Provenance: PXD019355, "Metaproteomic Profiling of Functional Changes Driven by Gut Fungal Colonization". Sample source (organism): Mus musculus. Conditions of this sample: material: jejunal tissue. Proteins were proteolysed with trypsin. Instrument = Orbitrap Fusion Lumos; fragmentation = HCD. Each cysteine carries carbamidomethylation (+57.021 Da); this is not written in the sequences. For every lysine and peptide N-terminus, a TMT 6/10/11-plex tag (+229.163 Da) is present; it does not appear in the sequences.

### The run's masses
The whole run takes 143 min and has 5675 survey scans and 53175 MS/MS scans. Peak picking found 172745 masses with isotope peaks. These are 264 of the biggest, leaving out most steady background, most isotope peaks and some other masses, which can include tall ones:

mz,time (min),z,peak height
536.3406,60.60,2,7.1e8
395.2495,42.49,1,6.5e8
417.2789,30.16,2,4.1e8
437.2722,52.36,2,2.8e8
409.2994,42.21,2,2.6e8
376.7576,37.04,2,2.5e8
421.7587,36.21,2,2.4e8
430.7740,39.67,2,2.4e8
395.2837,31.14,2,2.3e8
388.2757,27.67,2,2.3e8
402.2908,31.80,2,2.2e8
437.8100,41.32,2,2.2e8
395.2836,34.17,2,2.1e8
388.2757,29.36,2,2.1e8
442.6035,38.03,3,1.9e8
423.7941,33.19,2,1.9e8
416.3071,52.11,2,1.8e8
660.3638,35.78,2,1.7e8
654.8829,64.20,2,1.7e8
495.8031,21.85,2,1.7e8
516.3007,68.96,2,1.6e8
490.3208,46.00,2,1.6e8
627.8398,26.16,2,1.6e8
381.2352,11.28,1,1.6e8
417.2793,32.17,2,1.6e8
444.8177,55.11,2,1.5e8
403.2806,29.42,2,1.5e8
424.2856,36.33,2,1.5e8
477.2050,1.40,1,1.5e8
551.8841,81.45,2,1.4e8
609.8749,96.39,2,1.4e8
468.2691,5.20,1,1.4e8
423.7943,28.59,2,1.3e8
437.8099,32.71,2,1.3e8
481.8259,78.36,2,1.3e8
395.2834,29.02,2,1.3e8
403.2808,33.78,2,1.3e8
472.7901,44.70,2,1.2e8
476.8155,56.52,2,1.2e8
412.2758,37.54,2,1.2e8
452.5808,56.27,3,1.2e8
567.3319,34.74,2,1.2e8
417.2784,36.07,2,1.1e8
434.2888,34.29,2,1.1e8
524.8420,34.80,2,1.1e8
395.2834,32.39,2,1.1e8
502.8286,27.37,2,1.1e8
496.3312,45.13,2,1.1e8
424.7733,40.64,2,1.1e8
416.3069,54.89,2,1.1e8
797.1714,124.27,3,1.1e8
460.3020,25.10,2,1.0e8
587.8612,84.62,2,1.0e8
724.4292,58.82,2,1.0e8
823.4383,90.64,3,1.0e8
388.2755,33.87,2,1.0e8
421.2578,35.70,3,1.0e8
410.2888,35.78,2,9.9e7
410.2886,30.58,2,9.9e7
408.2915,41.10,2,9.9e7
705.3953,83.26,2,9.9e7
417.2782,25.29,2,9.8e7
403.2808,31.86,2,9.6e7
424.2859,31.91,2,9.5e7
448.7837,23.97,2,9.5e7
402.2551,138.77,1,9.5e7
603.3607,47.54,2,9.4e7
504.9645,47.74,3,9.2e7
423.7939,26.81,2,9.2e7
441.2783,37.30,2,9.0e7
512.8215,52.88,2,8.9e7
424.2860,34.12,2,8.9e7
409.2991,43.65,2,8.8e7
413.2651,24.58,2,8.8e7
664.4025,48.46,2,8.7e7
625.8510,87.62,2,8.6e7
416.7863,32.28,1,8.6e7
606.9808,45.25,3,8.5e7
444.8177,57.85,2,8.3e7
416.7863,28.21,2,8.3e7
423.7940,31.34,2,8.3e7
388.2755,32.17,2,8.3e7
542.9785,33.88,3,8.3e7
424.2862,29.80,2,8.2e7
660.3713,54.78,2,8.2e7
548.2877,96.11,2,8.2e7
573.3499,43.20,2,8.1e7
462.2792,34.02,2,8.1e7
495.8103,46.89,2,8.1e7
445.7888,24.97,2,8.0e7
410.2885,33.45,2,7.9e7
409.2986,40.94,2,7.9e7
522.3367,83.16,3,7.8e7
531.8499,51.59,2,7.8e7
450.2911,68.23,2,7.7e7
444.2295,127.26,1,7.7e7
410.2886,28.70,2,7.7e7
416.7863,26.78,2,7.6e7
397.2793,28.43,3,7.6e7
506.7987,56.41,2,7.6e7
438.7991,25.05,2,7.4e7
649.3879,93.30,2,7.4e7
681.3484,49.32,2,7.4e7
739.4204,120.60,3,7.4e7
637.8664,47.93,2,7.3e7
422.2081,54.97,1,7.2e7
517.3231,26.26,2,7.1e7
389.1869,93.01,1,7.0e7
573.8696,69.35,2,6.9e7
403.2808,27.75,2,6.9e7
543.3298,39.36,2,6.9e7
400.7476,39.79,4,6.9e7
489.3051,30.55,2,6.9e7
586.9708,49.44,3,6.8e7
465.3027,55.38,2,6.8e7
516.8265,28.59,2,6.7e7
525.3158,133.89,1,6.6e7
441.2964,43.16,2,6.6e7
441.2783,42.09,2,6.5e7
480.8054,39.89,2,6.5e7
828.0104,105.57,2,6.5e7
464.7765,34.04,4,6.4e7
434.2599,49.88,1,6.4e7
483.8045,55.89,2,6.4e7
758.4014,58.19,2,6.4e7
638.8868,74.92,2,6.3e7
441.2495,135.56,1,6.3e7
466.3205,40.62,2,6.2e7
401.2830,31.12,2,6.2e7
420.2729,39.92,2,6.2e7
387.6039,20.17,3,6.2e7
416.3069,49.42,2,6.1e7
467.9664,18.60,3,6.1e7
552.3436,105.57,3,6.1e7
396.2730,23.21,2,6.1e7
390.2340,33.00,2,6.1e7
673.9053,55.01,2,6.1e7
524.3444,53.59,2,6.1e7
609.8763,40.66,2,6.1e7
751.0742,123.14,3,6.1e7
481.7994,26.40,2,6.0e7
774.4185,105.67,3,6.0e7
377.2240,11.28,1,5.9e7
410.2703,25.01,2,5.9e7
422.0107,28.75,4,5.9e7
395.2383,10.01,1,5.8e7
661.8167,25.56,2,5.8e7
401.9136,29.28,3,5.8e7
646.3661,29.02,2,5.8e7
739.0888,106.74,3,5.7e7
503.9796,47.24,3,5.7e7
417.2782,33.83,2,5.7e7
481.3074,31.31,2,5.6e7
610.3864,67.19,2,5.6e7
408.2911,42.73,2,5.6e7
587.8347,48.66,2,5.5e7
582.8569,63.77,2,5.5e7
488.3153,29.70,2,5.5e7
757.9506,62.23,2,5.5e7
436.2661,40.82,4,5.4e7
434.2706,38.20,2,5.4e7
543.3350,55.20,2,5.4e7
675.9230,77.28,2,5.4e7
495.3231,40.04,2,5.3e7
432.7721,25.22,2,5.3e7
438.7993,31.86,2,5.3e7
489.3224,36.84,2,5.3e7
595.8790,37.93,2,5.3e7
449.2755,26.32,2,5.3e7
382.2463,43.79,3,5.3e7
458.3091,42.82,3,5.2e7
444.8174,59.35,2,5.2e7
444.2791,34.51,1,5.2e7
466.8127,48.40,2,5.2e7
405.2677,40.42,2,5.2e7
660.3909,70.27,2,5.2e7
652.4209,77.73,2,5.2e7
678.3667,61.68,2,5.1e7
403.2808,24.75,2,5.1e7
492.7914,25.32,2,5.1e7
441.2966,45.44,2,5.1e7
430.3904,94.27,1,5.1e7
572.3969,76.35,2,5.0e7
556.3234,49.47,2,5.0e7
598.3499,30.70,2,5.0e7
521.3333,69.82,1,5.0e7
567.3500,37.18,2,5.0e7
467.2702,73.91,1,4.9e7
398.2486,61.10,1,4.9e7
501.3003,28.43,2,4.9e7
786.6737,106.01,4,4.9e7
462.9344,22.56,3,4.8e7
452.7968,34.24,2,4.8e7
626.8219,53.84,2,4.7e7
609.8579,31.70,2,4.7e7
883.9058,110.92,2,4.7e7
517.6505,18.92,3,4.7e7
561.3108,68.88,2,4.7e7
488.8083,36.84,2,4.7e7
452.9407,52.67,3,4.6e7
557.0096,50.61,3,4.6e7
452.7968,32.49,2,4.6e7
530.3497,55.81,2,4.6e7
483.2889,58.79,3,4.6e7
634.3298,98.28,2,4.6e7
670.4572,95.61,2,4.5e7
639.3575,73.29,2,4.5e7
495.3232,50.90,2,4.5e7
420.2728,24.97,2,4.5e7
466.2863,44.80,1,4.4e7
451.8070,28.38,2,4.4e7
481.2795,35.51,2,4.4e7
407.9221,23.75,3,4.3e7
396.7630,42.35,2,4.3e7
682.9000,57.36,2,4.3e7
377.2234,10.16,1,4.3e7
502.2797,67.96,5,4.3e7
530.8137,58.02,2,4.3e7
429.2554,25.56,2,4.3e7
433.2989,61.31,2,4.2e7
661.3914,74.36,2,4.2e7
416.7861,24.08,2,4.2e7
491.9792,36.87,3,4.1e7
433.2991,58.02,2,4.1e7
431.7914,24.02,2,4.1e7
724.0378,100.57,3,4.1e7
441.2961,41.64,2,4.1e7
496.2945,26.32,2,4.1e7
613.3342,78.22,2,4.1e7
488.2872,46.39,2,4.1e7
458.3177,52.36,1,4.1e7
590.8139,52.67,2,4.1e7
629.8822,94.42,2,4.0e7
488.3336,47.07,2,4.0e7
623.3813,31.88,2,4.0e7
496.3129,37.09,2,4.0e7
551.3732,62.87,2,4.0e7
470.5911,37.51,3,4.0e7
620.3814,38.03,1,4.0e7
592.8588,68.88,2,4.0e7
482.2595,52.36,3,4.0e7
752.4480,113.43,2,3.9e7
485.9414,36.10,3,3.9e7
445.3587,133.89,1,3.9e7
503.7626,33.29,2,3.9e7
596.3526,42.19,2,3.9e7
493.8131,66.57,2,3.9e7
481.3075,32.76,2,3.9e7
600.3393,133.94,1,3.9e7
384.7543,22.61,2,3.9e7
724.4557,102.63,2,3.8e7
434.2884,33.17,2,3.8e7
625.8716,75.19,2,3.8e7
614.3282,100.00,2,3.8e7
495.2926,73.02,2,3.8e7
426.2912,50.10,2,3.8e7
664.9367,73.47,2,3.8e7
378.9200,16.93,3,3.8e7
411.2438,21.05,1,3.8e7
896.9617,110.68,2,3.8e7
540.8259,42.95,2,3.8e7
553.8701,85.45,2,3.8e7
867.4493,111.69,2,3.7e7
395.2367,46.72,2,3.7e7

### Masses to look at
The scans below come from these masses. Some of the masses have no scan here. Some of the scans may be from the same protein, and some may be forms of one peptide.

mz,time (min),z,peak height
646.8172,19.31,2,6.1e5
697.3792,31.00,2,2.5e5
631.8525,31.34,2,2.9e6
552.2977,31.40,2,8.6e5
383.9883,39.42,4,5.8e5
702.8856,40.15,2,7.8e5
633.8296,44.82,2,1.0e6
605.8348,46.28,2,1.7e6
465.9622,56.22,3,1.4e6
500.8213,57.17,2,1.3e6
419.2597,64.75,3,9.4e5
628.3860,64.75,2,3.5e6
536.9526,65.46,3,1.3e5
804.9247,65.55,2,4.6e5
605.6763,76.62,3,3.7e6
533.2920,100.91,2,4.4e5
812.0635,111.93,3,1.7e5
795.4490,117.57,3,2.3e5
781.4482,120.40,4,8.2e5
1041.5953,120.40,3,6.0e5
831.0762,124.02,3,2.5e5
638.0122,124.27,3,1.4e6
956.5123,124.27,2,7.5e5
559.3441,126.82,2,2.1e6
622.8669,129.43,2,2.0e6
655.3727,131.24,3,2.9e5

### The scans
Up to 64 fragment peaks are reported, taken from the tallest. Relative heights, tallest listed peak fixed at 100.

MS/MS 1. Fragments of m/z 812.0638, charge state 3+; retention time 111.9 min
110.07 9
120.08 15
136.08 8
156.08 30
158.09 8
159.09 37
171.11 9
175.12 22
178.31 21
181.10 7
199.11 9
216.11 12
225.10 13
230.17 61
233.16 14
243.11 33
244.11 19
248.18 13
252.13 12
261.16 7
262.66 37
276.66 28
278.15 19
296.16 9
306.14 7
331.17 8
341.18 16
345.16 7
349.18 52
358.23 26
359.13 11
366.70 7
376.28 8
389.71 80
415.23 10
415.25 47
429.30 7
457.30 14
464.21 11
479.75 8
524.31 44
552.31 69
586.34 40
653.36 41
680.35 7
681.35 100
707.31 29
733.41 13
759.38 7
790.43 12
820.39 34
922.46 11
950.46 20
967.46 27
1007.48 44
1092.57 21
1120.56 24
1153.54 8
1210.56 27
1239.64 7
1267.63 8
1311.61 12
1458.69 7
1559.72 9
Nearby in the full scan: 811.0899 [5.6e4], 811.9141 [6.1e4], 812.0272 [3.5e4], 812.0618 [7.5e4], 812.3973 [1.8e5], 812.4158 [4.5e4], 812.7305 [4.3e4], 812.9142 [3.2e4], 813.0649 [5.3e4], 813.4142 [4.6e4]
Fragment matches: b4 681.35 | b5^2 389.71 | b3 552.31 | tag ion 230.17 | y3 349.18 | b2 415.25 | a3 524.31 | a4 653.36 | imm W 159.09 | y7 820.39 | y6 707.31 | b3^2 276.66 | y10 1210.56 | y8 967.46 | b1 358.23 | y1 175.12 | internal PPT-H2O 278.15 | internal GW 244.11 | b4^2 341.18 | imm F 120.08 | internal FL-CO 233.16 | y11 1311.61 | internal GW-CO 216.11 | internal GWD 359.13 | y4 464.21 | y13 1559.72 | internal PPT 296.16 | internal LG 171.11 | imm H 110.07 | internal PT 199.11 | y1-NH3 158.09 | y3-H2O 331.17 | y9 1153.54 | b7-H2O^2 479.75 | y6-H2O^2 345.16 | internal PT-H2O 181.10 | internal FL 261.16 | y12 1458.69 | internal FTG 306.14
Likeliest peptide: QGHEPPTFTGWFLGWDSSR
Estimated confidence: confident, 99%
Lower-ranked matches: nothing close
Source protein: Scinderin (Scin, Q60604)

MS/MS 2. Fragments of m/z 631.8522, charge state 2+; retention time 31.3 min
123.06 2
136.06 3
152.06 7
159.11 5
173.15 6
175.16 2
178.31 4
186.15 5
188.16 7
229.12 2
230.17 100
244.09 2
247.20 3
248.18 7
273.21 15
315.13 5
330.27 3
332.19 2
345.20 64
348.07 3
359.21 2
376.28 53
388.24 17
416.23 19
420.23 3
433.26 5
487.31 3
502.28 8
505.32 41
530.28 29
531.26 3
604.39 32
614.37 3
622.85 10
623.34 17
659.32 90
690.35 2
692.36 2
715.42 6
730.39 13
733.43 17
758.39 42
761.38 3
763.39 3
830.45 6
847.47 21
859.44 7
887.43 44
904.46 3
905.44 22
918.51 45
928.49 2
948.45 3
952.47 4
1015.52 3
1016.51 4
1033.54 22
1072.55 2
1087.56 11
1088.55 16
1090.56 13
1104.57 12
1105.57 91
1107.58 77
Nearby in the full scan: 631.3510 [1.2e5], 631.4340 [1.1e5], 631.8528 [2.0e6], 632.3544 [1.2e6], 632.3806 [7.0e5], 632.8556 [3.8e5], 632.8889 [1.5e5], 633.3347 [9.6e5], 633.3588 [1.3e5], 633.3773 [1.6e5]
Fragment matches: tag ion 230.17 | b4 659.32 | b1 345.20 | y1 376.28 | y6 918.51 | b6 887.43 | b5 758.39 | y2 505.32 | y3 604.39 | b3 530.28 | y5 847.47 | b2 416.23 | p-NH3^2 623.34 | a2 388.24 | y4 733.43 | a5 730.39 | p-H2O^2 622.85 | a3 502.28 | a6 859.44 | y4-H2O 715.42 | y5-NH3 830.45 | internal ANE 315.13 | y2-H2O 487.31 | internal NE 244.09 | internal EV 229.12
Likeliest peptide: DANEVEK
Estimated confidence: confident, 99%
Lower-ranked matches: nothing close
Source protein: Scinderin (Scin, Q60604)

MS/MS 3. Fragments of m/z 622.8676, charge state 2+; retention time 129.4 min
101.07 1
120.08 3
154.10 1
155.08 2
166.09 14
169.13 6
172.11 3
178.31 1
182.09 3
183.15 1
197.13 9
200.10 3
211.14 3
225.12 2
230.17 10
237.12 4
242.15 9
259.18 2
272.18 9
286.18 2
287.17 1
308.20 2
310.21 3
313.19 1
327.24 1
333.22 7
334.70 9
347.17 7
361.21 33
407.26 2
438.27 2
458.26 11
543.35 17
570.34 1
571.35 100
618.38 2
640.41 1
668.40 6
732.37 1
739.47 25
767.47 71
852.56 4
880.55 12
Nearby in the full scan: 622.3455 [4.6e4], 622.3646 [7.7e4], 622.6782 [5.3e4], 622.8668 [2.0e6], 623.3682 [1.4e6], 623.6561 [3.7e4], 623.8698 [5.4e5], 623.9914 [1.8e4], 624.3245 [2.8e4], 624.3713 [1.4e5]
Fragment matches: b3 571.35 | b5 767.47 | b1 361.21 | a5 739.47 | a3 543.35 | y1 166.09 | b6 880.55 | b2 458.26 | tag ion 230.17 | internal PV 197.13 | internal IQ 242.15 | a1 333.22 | y3-H2O 347.17 | b4 668.40 | internal PV-CO 169.13 | a6 852.56 | y2 237.12 | internal QA 200.10 | internal IPV 310.21 | internal QA-CO 172.11 | internal PI 211.14 | imm F 120.08 | internal PIPV 407.26 | internal PIP 308.20 | internal PVIQ 438.27 | a4 640.41 | internal PI-CO 183.15 | internal IQA 313.19 | imm Q 101.07
Likeliest peptide: MPIPVIQAF
Estimated confidence: confident, 99%
Lower-ranked matches: nothing close
Source protein: Fumarate hydratase, mitochondrial (Fh, P97807)

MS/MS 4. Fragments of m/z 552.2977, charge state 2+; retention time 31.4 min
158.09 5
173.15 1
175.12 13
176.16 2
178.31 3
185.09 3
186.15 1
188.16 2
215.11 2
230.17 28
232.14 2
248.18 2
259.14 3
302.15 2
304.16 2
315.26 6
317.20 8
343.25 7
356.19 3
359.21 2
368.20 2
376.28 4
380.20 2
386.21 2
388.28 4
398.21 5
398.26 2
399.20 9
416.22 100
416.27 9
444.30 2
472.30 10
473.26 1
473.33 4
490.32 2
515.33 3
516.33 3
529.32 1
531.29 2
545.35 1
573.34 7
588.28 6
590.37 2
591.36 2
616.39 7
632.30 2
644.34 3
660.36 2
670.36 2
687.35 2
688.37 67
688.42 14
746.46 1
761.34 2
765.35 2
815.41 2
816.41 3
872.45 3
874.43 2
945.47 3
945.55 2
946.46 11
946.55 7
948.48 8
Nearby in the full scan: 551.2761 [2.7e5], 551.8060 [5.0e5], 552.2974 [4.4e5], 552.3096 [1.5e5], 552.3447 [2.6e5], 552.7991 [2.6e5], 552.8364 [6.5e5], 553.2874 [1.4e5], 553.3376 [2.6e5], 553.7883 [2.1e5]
Fragment matches: y4 416.22 | b4 688.37 | tag ion 230.17 | y1 175.12 | b2 472.30 | y4-NH3 399.20 | b1 343.25 | b3 573.34 | a1 315.26 | y4-H2O 398.21 | y1-NH3 158.09 | b6 872.45 | internal PS 185.09 | a2 444.30 | y3-NH3 302.15 | y6 632.30 | b4-H2O 670.36 | y7 761.34 | y2-NH3 215.11 | y2 232.14 | a3 545.35
Likeliest peptide: LETDPSGR
Estimated confidence: confident, 99%
Lower-ranked matches: nothing close
Source protein: Scinderin (Scin, Q60604)

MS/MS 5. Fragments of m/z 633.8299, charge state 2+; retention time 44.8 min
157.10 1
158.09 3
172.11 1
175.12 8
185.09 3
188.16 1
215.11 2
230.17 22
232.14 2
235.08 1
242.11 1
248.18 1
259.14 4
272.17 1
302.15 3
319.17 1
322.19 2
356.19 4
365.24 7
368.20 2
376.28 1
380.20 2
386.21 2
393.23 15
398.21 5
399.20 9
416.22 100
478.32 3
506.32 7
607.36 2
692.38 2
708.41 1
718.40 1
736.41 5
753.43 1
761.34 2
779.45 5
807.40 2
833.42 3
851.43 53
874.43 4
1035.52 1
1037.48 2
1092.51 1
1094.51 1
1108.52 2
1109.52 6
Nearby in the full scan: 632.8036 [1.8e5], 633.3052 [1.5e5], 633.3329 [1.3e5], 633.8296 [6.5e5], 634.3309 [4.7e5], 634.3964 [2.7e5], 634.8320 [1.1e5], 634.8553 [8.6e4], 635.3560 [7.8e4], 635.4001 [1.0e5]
Relative to scan 4, this peptide measures about 163.06 Da heavier. Recurring here: that scan's y1, y2, y4 and y7. Moved by the same mass: that scan's b1 to 506.32 (b2 here), b3 to 736.41 (b4 here), b4 to 851.43 (b5 here), b6 to 1035.52 (b7 here).
Fragment matches: y4 416.22 | b5 851.43 | tag ion 230.17 | b1 393.23 | y4-NH3 399.20 | y1 175.12 | b2 506.32 | a1 365.24 | b4 736.41 | y4-H2O 398.21 | y8 874.43 | y3-NH3 302.15 | y1-NH3 158.09 | a2 478.32 | internal PS 185.09 | b5-H2O 833.42 | a3 607.36 | y2-NH3 215.11 | y2 232.14 | y7 761.34 | b4-H2O 718.40 | y3 319.17 | internal PSG 242.11 | a4 708.41 | internal PS-CO 157.10 | b7 1035.52
Likeliest peptide: YLETDPSGR
Estimated confidence: confident, 98%
Lower-ranked matches: nothing close
Source protein: Scinderin (Scin, Q60604)

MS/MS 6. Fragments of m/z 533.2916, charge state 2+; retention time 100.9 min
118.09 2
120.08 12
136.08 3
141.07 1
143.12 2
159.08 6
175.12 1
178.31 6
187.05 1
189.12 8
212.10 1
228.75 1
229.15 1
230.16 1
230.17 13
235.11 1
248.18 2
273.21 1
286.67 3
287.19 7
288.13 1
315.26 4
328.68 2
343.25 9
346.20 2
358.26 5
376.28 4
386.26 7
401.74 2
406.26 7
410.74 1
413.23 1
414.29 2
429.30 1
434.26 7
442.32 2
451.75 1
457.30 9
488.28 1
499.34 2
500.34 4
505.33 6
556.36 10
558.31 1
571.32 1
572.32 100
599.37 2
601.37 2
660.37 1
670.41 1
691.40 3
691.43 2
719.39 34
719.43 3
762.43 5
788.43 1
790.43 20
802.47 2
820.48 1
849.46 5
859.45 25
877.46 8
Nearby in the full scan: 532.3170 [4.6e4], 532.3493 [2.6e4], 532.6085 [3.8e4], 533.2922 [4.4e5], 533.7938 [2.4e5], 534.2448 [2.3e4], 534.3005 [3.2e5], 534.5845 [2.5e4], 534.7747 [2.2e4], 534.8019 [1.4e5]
Fragment matches: b3 572.32 | b4 719.39 | b6-H2O 859.45 | b5 790.43 | tag ion 230.17 | imm F 120.08 | b1 343.25 | b2 457.30 | b6 877.46 | y2 189.12 | internal AS 159.08 | a6 849.46 | a5 762.43 | a1 315.26 | a4 691.40 | y1 118.09 | internal AS-H2O 141.07 | a2 429.30
Likeliest peptide: LNDFASAV
Estimated confidence: confident, 99%
Lower-ranked matches: nothing close
Source protein: Cytochrome c oxidase subunit 5A, mitochondrial (Cox5a, P12787)

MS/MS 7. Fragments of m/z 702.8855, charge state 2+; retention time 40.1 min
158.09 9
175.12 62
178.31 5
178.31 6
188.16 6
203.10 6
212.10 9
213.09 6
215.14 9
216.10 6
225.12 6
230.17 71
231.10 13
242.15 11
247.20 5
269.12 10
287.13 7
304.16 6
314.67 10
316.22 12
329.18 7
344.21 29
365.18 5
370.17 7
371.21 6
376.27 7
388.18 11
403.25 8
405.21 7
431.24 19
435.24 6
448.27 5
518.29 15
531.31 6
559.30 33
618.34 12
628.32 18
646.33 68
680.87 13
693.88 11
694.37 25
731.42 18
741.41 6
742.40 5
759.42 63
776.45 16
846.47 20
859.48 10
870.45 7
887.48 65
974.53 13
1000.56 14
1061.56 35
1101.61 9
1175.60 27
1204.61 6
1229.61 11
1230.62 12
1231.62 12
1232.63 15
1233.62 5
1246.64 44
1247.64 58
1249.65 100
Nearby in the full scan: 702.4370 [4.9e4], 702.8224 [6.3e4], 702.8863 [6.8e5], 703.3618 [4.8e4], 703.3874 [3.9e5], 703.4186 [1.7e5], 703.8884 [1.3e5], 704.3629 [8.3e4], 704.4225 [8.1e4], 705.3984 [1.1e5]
Fragment matches: tag ion 230.17 | b4 646.33 | b6 887.48 | b5 759.42 | y1 175.12 | y9 1061.56 | b3 559.30 | b1 344.21 | p-NH3^2 694.37 | y7 846.47 | b2 431.24 | a5 731.42 | b4-H2O 628.32 | y4 518.29 | b7 1000.56 | y8 974.53 | internal TE 231.10 | a4 618.34 | a1 316.22 | internal LQ 242.15 | y3-NH3 388.18 | p-H2O^2 693.88 | a6 859.48 | y1-NH3 158.09 | b8 1101.61 | internal LT 215.14 | a2 403.25 | y3 405.21 | internal QSL 329.18 | y2-NH3 287.13 | b6-NH3 870.45 | b5-H2O 741.41 | internal SQ 216.10 | internal TE-H2O 213.09 | internal TE-CO 203.10 | a3 531.31 | y2 304.16 | b5-NH3 742.40
Likeliest peptide: NSQSLQLTER
Estimated confidence: confident, 99%
Lower-ranked matches: nothing close
Source protein: Cell adhesion molecule CEACAM1 (Ceacam1, P31809)

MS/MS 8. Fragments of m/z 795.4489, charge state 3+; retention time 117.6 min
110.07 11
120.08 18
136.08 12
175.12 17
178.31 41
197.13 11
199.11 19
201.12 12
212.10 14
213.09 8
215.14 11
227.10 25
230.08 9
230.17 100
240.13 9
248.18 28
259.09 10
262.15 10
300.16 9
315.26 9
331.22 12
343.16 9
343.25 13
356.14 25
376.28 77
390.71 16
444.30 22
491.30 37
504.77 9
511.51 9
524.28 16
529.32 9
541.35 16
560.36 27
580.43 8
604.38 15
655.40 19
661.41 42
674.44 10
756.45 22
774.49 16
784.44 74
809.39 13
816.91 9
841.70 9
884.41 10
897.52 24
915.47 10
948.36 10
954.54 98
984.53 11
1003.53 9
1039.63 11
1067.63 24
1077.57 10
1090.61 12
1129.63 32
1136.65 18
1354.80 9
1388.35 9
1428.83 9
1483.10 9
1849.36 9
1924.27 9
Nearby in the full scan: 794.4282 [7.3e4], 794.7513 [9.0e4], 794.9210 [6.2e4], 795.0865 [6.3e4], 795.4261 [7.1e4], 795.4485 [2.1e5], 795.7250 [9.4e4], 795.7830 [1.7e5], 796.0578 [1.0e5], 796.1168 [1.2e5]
Fragment matches: tag ion 230.17 | b7 954.54 | y1 376.28 | b5 784.44 | y4 661.41 | y2 491.30 | y8 1129.63 | internal PEE 356.14 | b6 897.52 | b8 1067.63 | a5 756.45 | b4 655.40 | b9-H2O 1136.65 | b3 541.35 | y5 774.49 | y3 604.38 | a8 1039.63 | internal ELG 300.16
Likeliest peptide: PTLNELGISTPEELGLDK
Estimated confidence: confident, 98%
Lower-ranked matches: nothing close
Source protein: Cytochrome c oxidase subunit 5A, mitochondrial (Cox5a, P12787)

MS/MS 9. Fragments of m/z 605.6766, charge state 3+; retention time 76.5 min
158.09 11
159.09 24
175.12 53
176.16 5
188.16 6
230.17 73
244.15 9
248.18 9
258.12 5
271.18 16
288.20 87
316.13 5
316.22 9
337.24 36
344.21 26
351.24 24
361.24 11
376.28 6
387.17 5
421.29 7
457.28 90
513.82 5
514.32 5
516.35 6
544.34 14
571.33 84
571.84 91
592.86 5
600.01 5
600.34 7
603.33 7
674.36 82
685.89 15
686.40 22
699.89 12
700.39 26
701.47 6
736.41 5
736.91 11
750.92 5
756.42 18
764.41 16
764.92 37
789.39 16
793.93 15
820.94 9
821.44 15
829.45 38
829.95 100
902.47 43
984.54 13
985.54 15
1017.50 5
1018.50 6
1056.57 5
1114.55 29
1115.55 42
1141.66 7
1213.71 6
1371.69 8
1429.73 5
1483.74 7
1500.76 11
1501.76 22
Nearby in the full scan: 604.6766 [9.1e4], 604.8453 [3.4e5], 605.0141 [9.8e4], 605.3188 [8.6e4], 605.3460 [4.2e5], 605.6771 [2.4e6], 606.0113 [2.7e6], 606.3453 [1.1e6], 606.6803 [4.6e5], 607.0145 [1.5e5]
Fragment matches: b6^2+i 571.84 | b4^2 457.28 | y2 288.20 | b6^2 571.33 | y5 674.36 | tag ion 230.17 | y1 175.12 | y7 902.47 | y9 1114.55 | b1 344.21 | imm W 159.09 | b2^2 351.24 | y2-NH3 271.18 | b9^2 764.41 | y6 789.39 | b8^2 699.89 | y1-NH3 158.09 | a1 316.22 | b6 1141.66 | y4 603.33 | y8+i 1018.50 | b2 701.47 | internal AW 258.12 | b5^2+i 514.32 | internal WE 316.13 | y10^2 736.41 | b5^2 513.82 | y8 1017.50 | internal AWE 387.17
Likeliest peptide: NKPDIDAWELR
Estimated confidence: confident, 99%
Lower-ranked matches: nothing close
Source protein: Cytochrome c oxidase subunit 5A, mitochondrial (Cox5a, P12787)

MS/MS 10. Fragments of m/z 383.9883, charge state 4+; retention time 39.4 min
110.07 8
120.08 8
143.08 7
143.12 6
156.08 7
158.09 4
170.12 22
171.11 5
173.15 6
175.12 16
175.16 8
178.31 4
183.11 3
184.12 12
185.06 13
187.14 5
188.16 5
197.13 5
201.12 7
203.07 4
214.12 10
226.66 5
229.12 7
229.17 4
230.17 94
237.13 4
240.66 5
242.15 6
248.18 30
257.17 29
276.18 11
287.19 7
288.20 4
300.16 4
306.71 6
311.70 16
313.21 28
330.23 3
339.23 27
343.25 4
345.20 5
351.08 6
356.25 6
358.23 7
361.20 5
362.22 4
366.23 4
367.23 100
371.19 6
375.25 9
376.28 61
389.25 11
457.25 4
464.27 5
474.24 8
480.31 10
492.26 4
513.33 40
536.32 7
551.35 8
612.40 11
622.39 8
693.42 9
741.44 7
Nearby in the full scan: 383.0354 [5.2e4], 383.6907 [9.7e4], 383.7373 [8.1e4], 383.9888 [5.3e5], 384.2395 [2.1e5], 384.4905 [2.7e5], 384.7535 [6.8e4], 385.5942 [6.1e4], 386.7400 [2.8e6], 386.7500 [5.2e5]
Fragment matches: b1 367.23 | tag ion 230.17 | y1 376.28 | y2 513.33 | y2^2 257.17 | a1 339.23 | b4^2 311.70 | b1^2 184.12 | y3 612.40 | b3^2 276.18 | b2 480.31 | internal AAA 214.12 | b5 693.42 | b4 622.39 | imm H 110.07 | b3 551.35 | internal VE-CO 201.12 | internal AA 143.08 | y4 741.44 | internal VE 229.12 | y3^2 306.71 | internal AV-CO 143.12 | internal AAVE 371.19 | internal AAV 242.15 | internal AV 171.11 | b2^2 240.66 | y4-H2O^2 362.22 | internal AVE 300.16 | internal VH 237.13
Likeliest peptide: HIAAAVEVHK
Estimated confidence: confident, 99%
Lower-ranked matches: nothing close
Source protein: Fumarate hydratase, mitochondrial (Fh, P97807)

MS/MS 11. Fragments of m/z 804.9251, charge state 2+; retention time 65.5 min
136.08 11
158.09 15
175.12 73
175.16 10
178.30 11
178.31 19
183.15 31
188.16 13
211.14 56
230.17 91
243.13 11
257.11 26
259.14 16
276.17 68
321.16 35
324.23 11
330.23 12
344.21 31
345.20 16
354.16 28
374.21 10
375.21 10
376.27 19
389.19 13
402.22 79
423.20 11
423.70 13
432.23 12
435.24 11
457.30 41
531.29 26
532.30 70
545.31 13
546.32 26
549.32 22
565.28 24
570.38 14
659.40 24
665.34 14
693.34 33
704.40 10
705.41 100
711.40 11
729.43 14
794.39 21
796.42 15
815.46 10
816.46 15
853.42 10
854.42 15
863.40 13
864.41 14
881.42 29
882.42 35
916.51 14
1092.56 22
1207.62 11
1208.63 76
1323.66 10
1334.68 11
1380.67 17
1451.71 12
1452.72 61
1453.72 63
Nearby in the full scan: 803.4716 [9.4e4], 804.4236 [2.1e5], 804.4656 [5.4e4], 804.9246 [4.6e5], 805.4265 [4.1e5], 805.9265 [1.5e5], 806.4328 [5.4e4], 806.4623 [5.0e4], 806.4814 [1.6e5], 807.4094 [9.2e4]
Fragment matches: tag ion 230.17 | b2 402.22 | y1 175.12 | y2 276.17 | b4 693.34 | b6 881.42 | b3 565.28 | b5 794.39 | y2-NH3 259.14 | y1-NH3 158.09 | p-NH3^2 796.42 | a4 665.34 | y8 916.51 | b6-H2O 863.40 | y6-NH3 711.40 | internal PLL 324.23 | y10 1207.62 | imm Y 136.08 | a6 853.42 | y7 815.46
Likeliest peptide: GDYQTSPLLETR
Estimated confidence: confident, 99%
Lower-ranked matches: nothing close
Source protein: Scinderin (Scin, Q60604)

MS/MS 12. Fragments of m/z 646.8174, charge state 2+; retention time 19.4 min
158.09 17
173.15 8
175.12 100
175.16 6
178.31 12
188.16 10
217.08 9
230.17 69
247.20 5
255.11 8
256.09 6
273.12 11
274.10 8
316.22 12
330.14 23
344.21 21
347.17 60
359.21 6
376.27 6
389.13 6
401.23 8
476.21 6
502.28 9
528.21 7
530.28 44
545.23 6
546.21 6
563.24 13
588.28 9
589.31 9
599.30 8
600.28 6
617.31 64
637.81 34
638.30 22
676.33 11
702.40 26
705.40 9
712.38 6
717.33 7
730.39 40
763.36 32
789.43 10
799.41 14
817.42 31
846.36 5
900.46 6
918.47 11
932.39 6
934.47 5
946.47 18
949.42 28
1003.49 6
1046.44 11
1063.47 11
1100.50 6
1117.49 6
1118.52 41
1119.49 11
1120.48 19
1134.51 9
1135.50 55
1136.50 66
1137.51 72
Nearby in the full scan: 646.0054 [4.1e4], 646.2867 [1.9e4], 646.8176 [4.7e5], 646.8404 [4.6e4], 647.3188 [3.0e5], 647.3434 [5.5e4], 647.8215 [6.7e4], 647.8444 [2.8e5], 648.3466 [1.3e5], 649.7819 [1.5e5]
Fragment matches: y1 175.12 | tag ion 230.17 | b4 617.31 | y3 347.17 | b3 530.28 | b9 1118.52 | b5 730.39 | p-H2O^2 637.81 | y7 763.36 | b6 817.42 | y9 949.42 | a5 702.40 | y3-NH3 330.14 | p-NH3^2 638.30 | b1 344.21 | b7 946.47 | y1-NH3 158.09 | b6-H2O 799.41 | y5 563.24 | a1 316.22 | a7 918.47 | y2-NH3 273.12 | y6 676.33 | a6 789.43 | a3 502.28 | a4 589.31 | internal ES 217.08 | b2 401.23 | b4-H2O 599.30 | internal GES 274.10 | b4-NH3 600.28 | b5-H2O 712.38 | y4 476.21 | b9-H2O 1100.50 | y5-H2O 545.23 | internal GES-H2O 256.09 | internal SEGD 389.13 | y5-NH3 546.21 | b8 1003.49 | y9-NH3 932.39
Likeliest peptide: NGESLSEGDR
Estimated confidence: confident, 99%
Lower-ranked matches: nothing close
Source protein: Cell adhesion molecule CEACAM1 (Ceacam1, P31809) (or a close relative)

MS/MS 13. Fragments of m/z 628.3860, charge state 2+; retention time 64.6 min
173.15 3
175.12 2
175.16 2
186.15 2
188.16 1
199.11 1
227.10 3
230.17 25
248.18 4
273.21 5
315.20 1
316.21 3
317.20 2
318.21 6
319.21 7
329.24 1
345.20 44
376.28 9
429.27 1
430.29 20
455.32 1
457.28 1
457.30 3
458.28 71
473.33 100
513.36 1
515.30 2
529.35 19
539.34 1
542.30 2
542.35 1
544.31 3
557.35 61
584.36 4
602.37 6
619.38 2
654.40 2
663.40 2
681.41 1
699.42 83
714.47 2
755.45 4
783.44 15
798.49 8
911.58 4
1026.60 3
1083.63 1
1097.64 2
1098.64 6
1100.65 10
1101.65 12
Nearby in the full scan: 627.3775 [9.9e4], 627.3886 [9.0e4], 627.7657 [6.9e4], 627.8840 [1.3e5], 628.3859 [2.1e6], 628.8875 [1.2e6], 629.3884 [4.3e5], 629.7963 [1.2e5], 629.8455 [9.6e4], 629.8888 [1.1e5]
Fragment matches: y2 473.33 | y4 699.42 | b2 458.28 | b3 557.35 | b1 345.20 | tag ion 230.17 | a2 430.29 | a3 529.35 | b5 783.44 | y1 376.28 | y5 798.49 | y3 602.37 | a5 755.45 | y6 911.58 | y3-H2O 584.36 | internal PE 227.10 | b4 654.40 | p-H2O^2 619.38 | a1 317.20 | y4-H2O 681.41 | b3-H2O 539.34 | internal PE-CO 199.11 | y2-H2O 455.32
Likeliest peptide: DLVPEPK
Estimated confidence: confident, 99%
Lower-ranked matches: nothing close
Source protein: Cytochrome c oxidase subunit 5A, mitochondrial (Cox5a, P12787)

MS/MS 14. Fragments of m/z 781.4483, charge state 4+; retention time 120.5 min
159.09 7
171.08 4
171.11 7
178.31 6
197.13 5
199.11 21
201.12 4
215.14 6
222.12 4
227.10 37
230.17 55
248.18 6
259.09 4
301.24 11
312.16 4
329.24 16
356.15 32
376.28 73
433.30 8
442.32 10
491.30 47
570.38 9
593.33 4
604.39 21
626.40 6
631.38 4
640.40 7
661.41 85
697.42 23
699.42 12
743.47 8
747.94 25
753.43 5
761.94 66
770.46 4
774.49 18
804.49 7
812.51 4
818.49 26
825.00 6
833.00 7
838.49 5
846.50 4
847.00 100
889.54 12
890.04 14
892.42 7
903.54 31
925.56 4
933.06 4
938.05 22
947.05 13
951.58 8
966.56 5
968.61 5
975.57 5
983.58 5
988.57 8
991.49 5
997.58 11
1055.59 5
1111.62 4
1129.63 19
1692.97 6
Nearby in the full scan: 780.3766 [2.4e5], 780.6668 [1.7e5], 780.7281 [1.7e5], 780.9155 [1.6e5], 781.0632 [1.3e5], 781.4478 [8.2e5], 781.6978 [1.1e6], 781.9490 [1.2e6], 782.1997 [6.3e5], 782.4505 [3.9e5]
Compared with scan 8, the neutral mass is about 738.44 Da heavier. Shared peaks include that scan's y1, y2, y3, y4, y5 and y8. Moved by the same mass: scan 8's b7 to 1692.97 (b13 here).
Fragment matches: b13^2 847.00 | y4 661.41 | y1 376.28 | b11^2 761.94 | tag ion 230.17 | y2 491.30 | internal PE 227.10 | internal PEE 356.15 | y6 903.54 | b12^2 818.49 | b10^2 697.42 | b15-H2O^2 938.05 | internal PT 199.11 | y3 604.39 | y8 1129.63 | y5 774.49 | b1 329.24 | b15^2 947.05 | b4 699.42 | b16^2 997.58 | a1 301.24 | b2 442.32 | b3 570.38 | b16-H2O^2 988.57 | b6-NH3 951.58 | internal LG 171.11 | b9^2 640.40 | internal TL 215.14 | b13 1692.97 | b13-NH3^2 838.49 | b11-NH3^2 753.43 | b6 968.61 | internal TL-H2O 197.13 | y8-H2O 1111.62 | b5 812.51 | internal IS 201.12 | internal EE 259.09
Likeliest peptide: VIQELRPTLNELGISTPEELGLDK
Estimated confidence: confident, 99%
Lower-ranked matches: nothing close
Source protein: Cytochrome c oxidase subunit 5A, mitochondrial (Cox5a, P12787)

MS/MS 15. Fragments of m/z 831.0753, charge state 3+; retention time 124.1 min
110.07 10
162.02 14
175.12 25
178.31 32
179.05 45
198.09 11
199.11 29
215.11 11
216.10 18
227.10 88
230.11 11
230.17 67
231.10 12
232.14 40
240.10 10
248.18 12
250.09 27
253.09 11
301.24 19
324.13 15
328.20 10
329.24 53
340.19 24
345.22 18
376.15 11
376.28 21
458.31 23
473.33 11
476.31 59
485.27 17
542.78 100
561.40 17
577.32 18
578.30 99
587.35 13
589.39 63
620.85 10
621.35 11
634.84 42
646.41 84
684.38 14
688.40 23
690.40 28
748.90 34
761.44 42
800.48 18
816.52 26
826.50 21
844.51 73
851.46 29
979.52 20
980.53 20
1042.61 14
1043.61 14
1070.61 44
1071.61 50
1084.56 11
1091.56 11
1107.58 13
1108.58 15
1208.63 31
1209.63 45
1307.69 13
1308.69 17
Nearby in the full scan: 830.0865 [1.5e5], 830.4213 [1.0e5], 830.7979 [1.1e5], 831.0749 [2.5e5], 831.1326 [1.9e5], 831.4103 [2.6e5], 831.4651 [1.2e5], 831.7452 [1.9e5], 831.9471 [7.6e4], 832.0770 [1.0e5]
Fragment matches: b8^2 542.78 | b9^2 578.30 | tag ion 230.17 | y1 179.05 | b5 761.44 | b10^2 634.84 | b12^2 748.90 | b4 690.40 | y2 250.09 | internal SGA 216.10 | b3 577.32 | b7^2 485.27 | internal AHD 324.13 | b11^2 684.38 | b8 1084.56 | internal SGA-H2O 198.09 | imm H 110.07
Likeliest peptide: FEALAAHDALVELSGAMNTAAC
Estimated confidence: confident, 99%
Lower-ranked matches: nothing close
Source protein: Fumarate hydratase, mitochondrial (Fh, P97807)

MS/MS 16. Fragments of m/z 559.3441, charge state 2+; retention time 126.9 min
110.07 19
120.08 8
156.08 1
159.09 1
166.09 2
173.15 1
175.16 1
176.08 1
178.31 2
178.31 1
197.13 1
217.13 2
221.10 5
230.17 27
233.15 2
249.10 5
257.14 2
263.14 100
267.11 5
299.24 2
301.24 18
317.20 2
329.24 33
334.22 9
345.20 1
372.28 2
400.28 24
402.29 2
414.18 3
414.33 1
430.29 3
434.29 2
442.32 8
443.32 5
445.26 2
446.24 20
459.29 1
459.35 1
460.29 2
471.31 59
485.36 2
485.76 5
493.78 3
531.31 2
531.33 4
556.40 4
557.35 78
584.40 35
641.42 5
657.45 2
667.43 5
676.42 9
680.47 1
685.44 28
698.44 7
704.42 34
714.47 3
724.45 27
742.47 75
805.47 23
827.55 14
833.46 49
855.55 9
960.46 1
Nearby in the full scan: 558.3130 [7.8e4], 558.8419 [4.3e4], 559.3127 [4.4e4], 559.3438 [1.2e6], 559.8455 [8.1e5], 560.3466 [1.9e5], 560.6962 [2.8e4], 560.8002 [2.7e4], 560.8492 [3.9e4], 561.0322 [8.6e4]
Fragment matches: y2 263.14 | b6 742.47 | b3 471.31 | b4 584.40 | b1 329.24 | b5 685.44 | tag ion 230.17 | b6-H2O 724.45 | b2 400.28 | a1 301.24 | a7 827.55 | b7 855.55 | imm F 120.08 | b5-H2O 667.43 | a3 443.32 | a4 556.40 | a6 714.47 | y1 166.09 | a2 372.28 | a5 657.45
Likeliest peptide: VAALTGLPF
Estimated confidence: confident, 99%
Lower-ranked matches: nothing close
Source protein: Fumarate hydratase, mitochondrial (Fh, P97807)

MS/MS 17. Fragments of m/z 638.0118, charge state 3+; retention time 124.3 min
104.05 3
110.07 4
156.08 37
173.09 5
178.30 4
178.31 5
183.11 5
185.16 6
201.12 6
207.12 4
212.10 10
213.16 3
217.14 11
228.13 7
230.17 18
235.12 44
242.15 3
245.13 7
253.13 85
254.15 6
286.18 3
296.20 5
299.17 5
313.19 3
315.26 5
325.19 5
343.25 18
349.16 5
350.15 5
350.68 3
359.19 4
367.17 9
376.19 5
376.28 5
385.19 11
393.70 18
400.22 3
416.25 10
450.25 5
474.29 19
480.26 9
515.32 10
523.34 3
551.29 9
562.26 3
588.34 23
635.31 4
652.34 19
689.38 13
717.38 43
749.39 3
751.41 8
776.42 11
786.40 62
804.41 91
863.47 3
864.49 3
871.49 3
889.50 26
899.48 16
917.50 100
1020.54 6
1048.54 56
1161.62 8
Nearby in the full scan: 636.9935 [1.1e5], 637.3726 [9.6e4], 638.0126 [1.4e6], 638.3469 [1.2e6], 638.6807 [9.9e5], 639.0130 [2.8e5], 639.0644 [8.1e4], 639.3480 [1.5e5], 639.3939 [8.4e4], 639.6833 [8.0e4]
Fragment matches: b6 917.50 | b5 804.41 | y2 253.13 | b5-H2O 786.40 | b7 1048.54 | y2-H2O 235.12 | b4 717.38 | y1 156.08 | a6 889.50 | b3 588.34 | b2 474.29 | y6 652.34 | b1 343.25 | tag ion 230.17 | b6-H2O 899.48 | a4 689.38 | a5 776.42 | internal LM-CO 217.14 | internal NP 212.10 | y3 367.17 | y5 551.29 | y4 480.26 | y7 751.41 | b8 1161.62 | internal LN 228.13 | internal LM 245.13 | internal LV-CO 185.16 | a7 1020.54 | internal SL 201.12 | a1 315.26 | y3-NH3 350.15 | internal TA 173.09 | internal LNP 325.19 | internal SL-H2O 183.11 | internal ALN 299.17 | y3-H2O 349.16 | y6-NH3 635.31 | imm H 110.07 | imm M 104.05 | internal LV 213.16 | internal TALN 400.22 | y8 864.49 | internal TAL 286.18
Likeliest peptide: LMNESLMLVTALNPH
Estimated confidence: confident, 99%
Lower-ranked matches: nothing close
Source protein: Fumarate hydratase, mitochondrial (Fh, P97807)

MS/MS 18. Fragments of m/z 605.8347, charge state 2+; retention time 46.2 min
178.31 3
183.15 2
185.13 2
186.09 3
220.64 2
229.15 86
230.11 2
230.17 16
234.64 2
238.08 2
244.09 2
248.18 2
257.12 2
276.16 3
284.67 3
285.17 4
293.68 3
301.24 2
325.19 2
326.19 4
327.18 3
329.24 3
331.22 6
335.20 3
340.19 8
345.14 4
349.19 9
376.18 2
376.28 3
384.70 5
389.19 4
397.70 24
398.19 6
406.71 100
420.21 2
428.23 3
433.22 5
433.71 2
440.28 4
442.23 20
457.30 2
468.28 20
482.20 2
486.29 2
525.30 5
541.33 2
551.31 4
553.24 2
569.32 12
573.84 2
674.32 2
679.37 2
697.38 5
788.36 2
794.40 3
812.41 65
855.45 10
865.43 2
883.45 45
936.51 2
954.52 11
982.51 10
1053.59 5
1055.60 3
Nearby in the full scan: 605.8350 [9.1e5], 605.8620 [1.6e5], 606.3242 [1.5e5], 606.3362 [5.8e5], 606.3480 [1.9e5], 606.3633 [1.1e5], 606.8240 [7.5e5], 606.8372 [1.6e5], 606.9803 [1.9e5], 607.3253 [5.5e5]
Fragment matches: b5^2 406.71 | y2 229.15 | b5 812.41 | b6 883.45 | b5-H2O^2 397.70 | b6^2 442.23 | b2 468.28 | tag ion 230.17 | b3 569.32 | a7 954.52 | b7 982.51 | a6 855.45 | b4^2 349.19 | b4-H2O^2 340.19 | b5-NH3^2 398.19 | b1 331.22 | b4 697.38 | b6-H2O^2 433.22 | internal TQD 345.14 | a2 440.28 | b3-H2O 551.31 | b5-H2O 794.40 | b6-H2O 865.43 | b6-NH3^2 433.71 | internal QD 244.09 | internal HTQD 482.20 | b4-H2O 679.37 | a3 541.33 | internal TQ 230.11
Likeliest peptide: THTQDAVPL
Estimated confidence: confident, 99%
Lower-ranked matches: nothing close
Source protein: Fumarate hydratase, mitochondrial (Fh, P97807)

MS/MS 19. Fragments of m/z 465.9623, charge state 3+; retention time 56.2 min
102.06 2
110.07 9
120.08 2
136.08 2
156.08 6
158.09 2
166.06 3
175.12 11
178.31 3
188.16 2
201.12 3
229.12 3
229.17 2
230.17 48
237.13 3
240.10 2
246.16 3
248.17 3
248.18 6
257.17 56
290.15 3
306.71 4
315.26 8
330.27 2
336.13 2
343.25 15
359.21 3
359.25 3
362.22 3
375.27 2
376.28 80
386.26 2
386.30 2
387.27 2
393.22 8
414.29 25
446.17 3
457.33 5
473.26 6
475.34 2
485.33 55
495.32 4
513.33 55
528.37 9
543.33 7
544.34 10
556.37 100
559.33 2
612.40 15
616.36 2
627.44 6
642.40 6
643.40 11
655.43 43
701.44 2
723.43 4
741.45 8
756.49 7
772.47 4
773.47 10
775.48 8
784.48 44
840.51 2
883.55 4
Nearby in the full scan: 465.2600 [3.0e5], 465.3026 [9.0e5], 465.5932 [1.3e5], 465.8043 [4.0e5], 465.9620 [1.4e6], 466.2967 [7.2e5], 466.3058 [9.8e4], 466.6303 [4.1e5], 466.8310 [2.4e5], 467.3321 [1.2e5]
Against scan 10, the neutral mass is about 137.06 Da lighter. Recurring here: scan 10's y1, y2, y2^2, y3, y3^2 and y4. Shifted by that mass: that scan's b2 to 343.25 (b1 here), b3 to 414.29 (b2 here), b4 to 485.33 (b3 here), b5 to 556.37 (b4 here).
Fragment matches: b4 556.37 | y1 376.28 | y2^2 257.17 | b3 485.33 | y2 513.33 | tag ion 230.17 | b6 784.48 | b5 655.43 | b2 414.29 | b1 343.25 | y3 612.40 | imm H 110.07 | a4 528.37 | y4 741.45 | a1 315.26 | a6 756.49 | a5 627.44 | a3 457.33 | b7 883.55 | y4-H2O 723.43 | y3^2 306.71 | y2-H2O 495.32 | internal VH 237.13 | y4-H2O^2 362.22 | internal VE-CO 201.12 | y1-NH3 359.25 | internal VE 229.12 | a2 386.30 | y5 840.51 | imm E 102.06
Likeliest peptide: IAAAVEVHK
Estimated confidence: confident, 99%
Lower-ranked matches: nothing close
Source protein: Fumarate hydratase, mitochondrial (Fh, P97807)

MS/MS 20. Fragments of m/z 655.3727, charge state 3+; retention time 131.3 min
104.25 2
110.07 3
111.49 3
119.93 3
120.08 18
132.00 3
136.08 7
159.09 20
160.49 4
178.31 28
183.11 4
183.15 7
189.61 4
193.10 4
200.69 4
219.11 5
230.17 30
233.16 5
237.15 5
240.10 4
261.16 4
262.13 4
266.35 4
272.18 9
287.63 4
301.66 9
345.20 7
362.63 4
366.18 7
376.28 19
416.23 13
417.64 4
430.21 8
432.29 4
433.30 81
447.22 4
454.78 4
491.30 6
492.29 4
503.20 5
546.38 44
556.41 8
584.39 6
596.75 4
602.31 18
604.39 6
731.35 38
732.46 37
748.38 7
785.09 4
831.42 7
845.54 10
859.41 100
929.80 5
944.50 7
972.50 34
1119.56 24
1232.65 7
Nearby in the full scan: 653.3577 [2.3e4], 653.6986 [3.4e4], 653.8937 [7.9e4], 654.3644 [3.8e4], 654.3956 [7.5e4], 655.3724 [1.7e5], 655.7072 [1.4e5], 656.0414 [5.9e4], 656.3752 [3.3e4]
Fragment matches: b5 859.41 | y2 433.30 | y3 546.38 | b4 731.35 | y4 732.46 | b6 972.50 | tag ion 230.17 | b7 1119.56 | imm W 159.09 | y1 376.28 | imm F 120.08 | b3 602.31 | b2 416.23 | y5 845.54 | a5 831.42 | b1 345.20 | a6 944.50 | b8 1232.65 | internal IF-CO 233.16 | internal IF 261.16
Likeliest peptide: DAWEQIFIWIGK
Estimated confidence: confident, 99%
Lower-ranked matches: nothing close
Source protein: Scinderin (Scin, Q60604)

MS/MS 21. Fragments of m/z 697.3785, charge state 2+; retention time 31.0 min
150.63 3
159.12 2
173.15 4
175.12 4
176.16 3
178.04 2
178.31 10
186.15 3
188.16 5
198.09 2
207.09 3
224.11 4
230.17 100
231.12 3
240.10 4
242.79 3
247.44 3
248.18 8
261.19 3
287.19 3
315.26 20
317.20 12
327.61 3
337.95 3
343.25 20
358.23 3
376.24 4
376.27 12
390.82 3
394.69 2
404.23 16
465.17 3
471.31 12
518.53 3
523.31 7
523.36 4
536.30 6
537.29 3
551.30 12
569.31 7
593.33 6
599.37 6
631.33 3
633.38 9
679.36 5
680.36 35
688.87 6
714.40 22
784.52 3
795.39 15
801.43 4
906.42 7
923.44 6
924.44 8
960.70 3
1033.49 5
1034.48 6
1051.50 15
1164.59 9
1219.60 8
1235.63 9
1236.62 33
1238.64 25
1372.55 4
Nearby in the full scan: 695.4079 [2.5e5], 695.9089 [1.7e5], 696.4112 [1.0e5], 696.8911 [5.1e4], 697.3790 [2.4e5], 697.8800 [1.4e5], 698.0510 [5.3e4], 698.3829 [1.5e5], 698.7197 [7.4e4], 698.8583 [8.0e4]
Fragment matches: tag ion 230.17 | y4 680.36 | b4 714.40 | a1 315.26 | b1 343.25 | y5 795.39 | y7 1051.50 | b2 471.31 | y1 376.27 | y6-NH3 906.42 | b3 599.37 | y6 923.44 | y3 593.33 | p-NH3^2 688.87 | y7-NH3 1034.48 | y2 536.30 | y7-H2O 1033.49 | b5 801.43
Likeliest peptide: IQQDSGCK
Estimated confidence: confident, 99%
Lower-ranked matches: nothing close
Source protein: Far upstream element-binding protein 2 (Khsrp, Q3U0V1)

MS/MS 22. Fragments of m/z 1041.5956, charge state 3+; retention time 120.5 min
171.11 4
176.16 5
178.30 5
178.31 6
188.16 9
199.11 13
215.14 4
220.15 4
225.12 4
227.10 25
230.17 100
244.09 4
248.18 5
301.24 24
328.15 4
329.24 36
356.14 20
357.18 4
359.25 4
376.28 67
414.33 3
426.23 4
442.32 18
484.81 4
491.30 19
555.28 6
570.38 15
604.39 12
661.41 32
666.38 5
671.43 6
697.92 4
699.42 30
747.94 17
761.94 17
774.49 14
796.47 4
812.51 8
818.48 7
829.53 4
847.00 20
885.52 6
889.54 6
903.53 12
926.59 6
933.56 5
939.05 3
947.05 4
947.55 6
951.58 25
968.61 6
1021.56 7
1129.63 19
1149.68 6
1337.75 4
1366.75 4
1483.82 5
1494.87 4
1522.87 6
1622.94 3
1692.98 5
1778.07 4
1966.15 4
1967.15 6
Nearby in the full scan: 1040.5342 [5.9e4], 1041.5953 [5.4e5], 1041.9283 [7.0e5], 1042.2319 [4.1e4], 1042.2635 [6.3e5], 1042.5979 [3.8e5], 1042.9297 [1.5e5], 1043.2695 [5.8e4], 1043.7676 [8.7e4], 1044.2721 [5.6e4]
The same neutral mass as scan 14, in a different charge state and at about the same time. The peaks in common include that scan's b15^2, y1, y2, y3, y4, y5, y6 and y8.
Fragment matches: tag ion 230.17 | y1 376.28 | b1 329.24 | y4 661.41 | b4 699.42 | internal PE 227.10 | b6-NH3 951.58 | a1 301.24 | internal PEE 356.14 | b13^2 847.00 | y2 491.30 | y8 1129.63 | b2 442.32 | b11^2 761.94 | b3 570.38 | y5 774.49 | internal PT 199.11 | y6 903.53 | y3 604.39 | b5 812.51 | b12^2 818.48 | b11 1522.87 | b6 968.61 | b15^2+i 947.55 | internal PTLNE 555.28 | a4 671.43 | y6-H2O 885.52 | b8-NH3 1149.68 | b13 1692.98 | b6^2 484.81 | internal PTLN 426.23 | internal TPE 328.15 | internal LG 171.11 | y1-NH3 359.25 | internal NE 244.09 | internal LNE 357.18 | b15^2 947.05 | internal TL 215.14 | a2 414.33
Likeliest peptide: VIQELRPTLNELGISTPEELGLDK
Estimated confidence: confident, 99%
Lower-ranked matches: nothing close
Source protein: Cytochrome c oxidase subunit 5A, mitochondrial (Cox5a, P12787)

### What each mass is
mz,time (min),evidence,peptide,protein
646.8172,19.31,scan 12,NGESLSEGDR,Ceacam1 (or a close relative)
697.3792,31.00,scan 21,IQQDSGCK,Khsrp
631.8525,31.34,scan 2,DANEVEK,Scin
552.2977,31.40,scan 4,LETDPSGR,Scin
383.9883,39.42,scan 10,HIAAAVEVHK,Fh
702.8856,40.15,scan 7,NSQSLQLTER,Ceacam1
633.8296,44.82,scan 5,YLETDPSGR,Scin
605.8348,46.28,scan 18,THTQDAVPL,Fh
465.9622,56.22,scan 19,IAAAVEVHK,Fh
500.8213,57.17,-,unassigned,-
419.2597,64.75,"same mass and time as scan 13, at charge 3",DLVPEPK,Cox5a
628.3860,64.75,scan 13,DLVPEPK,Cox5a
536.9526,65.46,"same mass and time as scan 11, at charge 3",GDYQTSPLLETR,Scin
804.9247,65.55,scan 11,GDYQTSPLLETR,Scin
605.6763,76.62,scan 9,NKPDIDAWELR,Cox5a
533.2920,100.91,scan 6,LNDFASAV,Cox5a
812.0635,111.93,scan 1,QGHEPPTFTGWFLGWDSSR,Scin
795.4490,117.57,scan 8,PTLNELGISTPEELGLDK,Cox5a
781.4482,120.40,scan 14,VIQELRPTLNELGISTPEELGLDK,Cox5a
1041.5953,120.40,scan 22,VIQELRPTLNELGISTPEELGLDK,Cox5a
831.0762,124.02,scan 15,FEALAAHDALVELSGAMNTAAC,Fh
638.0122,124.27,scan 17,LMNESLMLVTALNPH,Fh
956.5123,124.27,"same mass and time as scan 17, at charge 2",LMNESLMLVTALNPH,Fh
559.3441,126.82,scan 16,VAALTGLPF,Fh
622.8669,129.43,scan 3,MPIPVIQAF,Fh
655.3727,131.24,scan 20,DAWEQIFIWIGK,Scin

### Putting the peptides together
- Scans 1, 2, 4, 5, 11 and 20: 6 peptides of Scinderin (Scin, Q60604). These scans cover residues 597-608, 649-667, 677-685 and 696-714 of its 715 residues.
- Scans 3, 10, 15, 16, 17, 18 and 19: 7 peptides of Fumarate hydratase, mitochondrial (Fh, P97807). These scans cover residues 85-93, 193-202, 231-239, 294-302, 309-330 and 445-459 of its 507 residues.
- Scans 6, 8, 9, 13, 14 and 22: 5 peptides of Cytochrome c oxidase subunit 5A, mitochondrial (Cox5a, P12787). These scans cover residues 57-67, 77-83, 95-102 and 122-145 of its 146 residues.
- Scans 7 and 12: 2 peptides of Cell adhesion molecule CEACAM1 (Ceacam1, P31809). These scans cover residues 183-192 and 360-369 of its 521 residues. 1 of the peptides could also come from a close relative.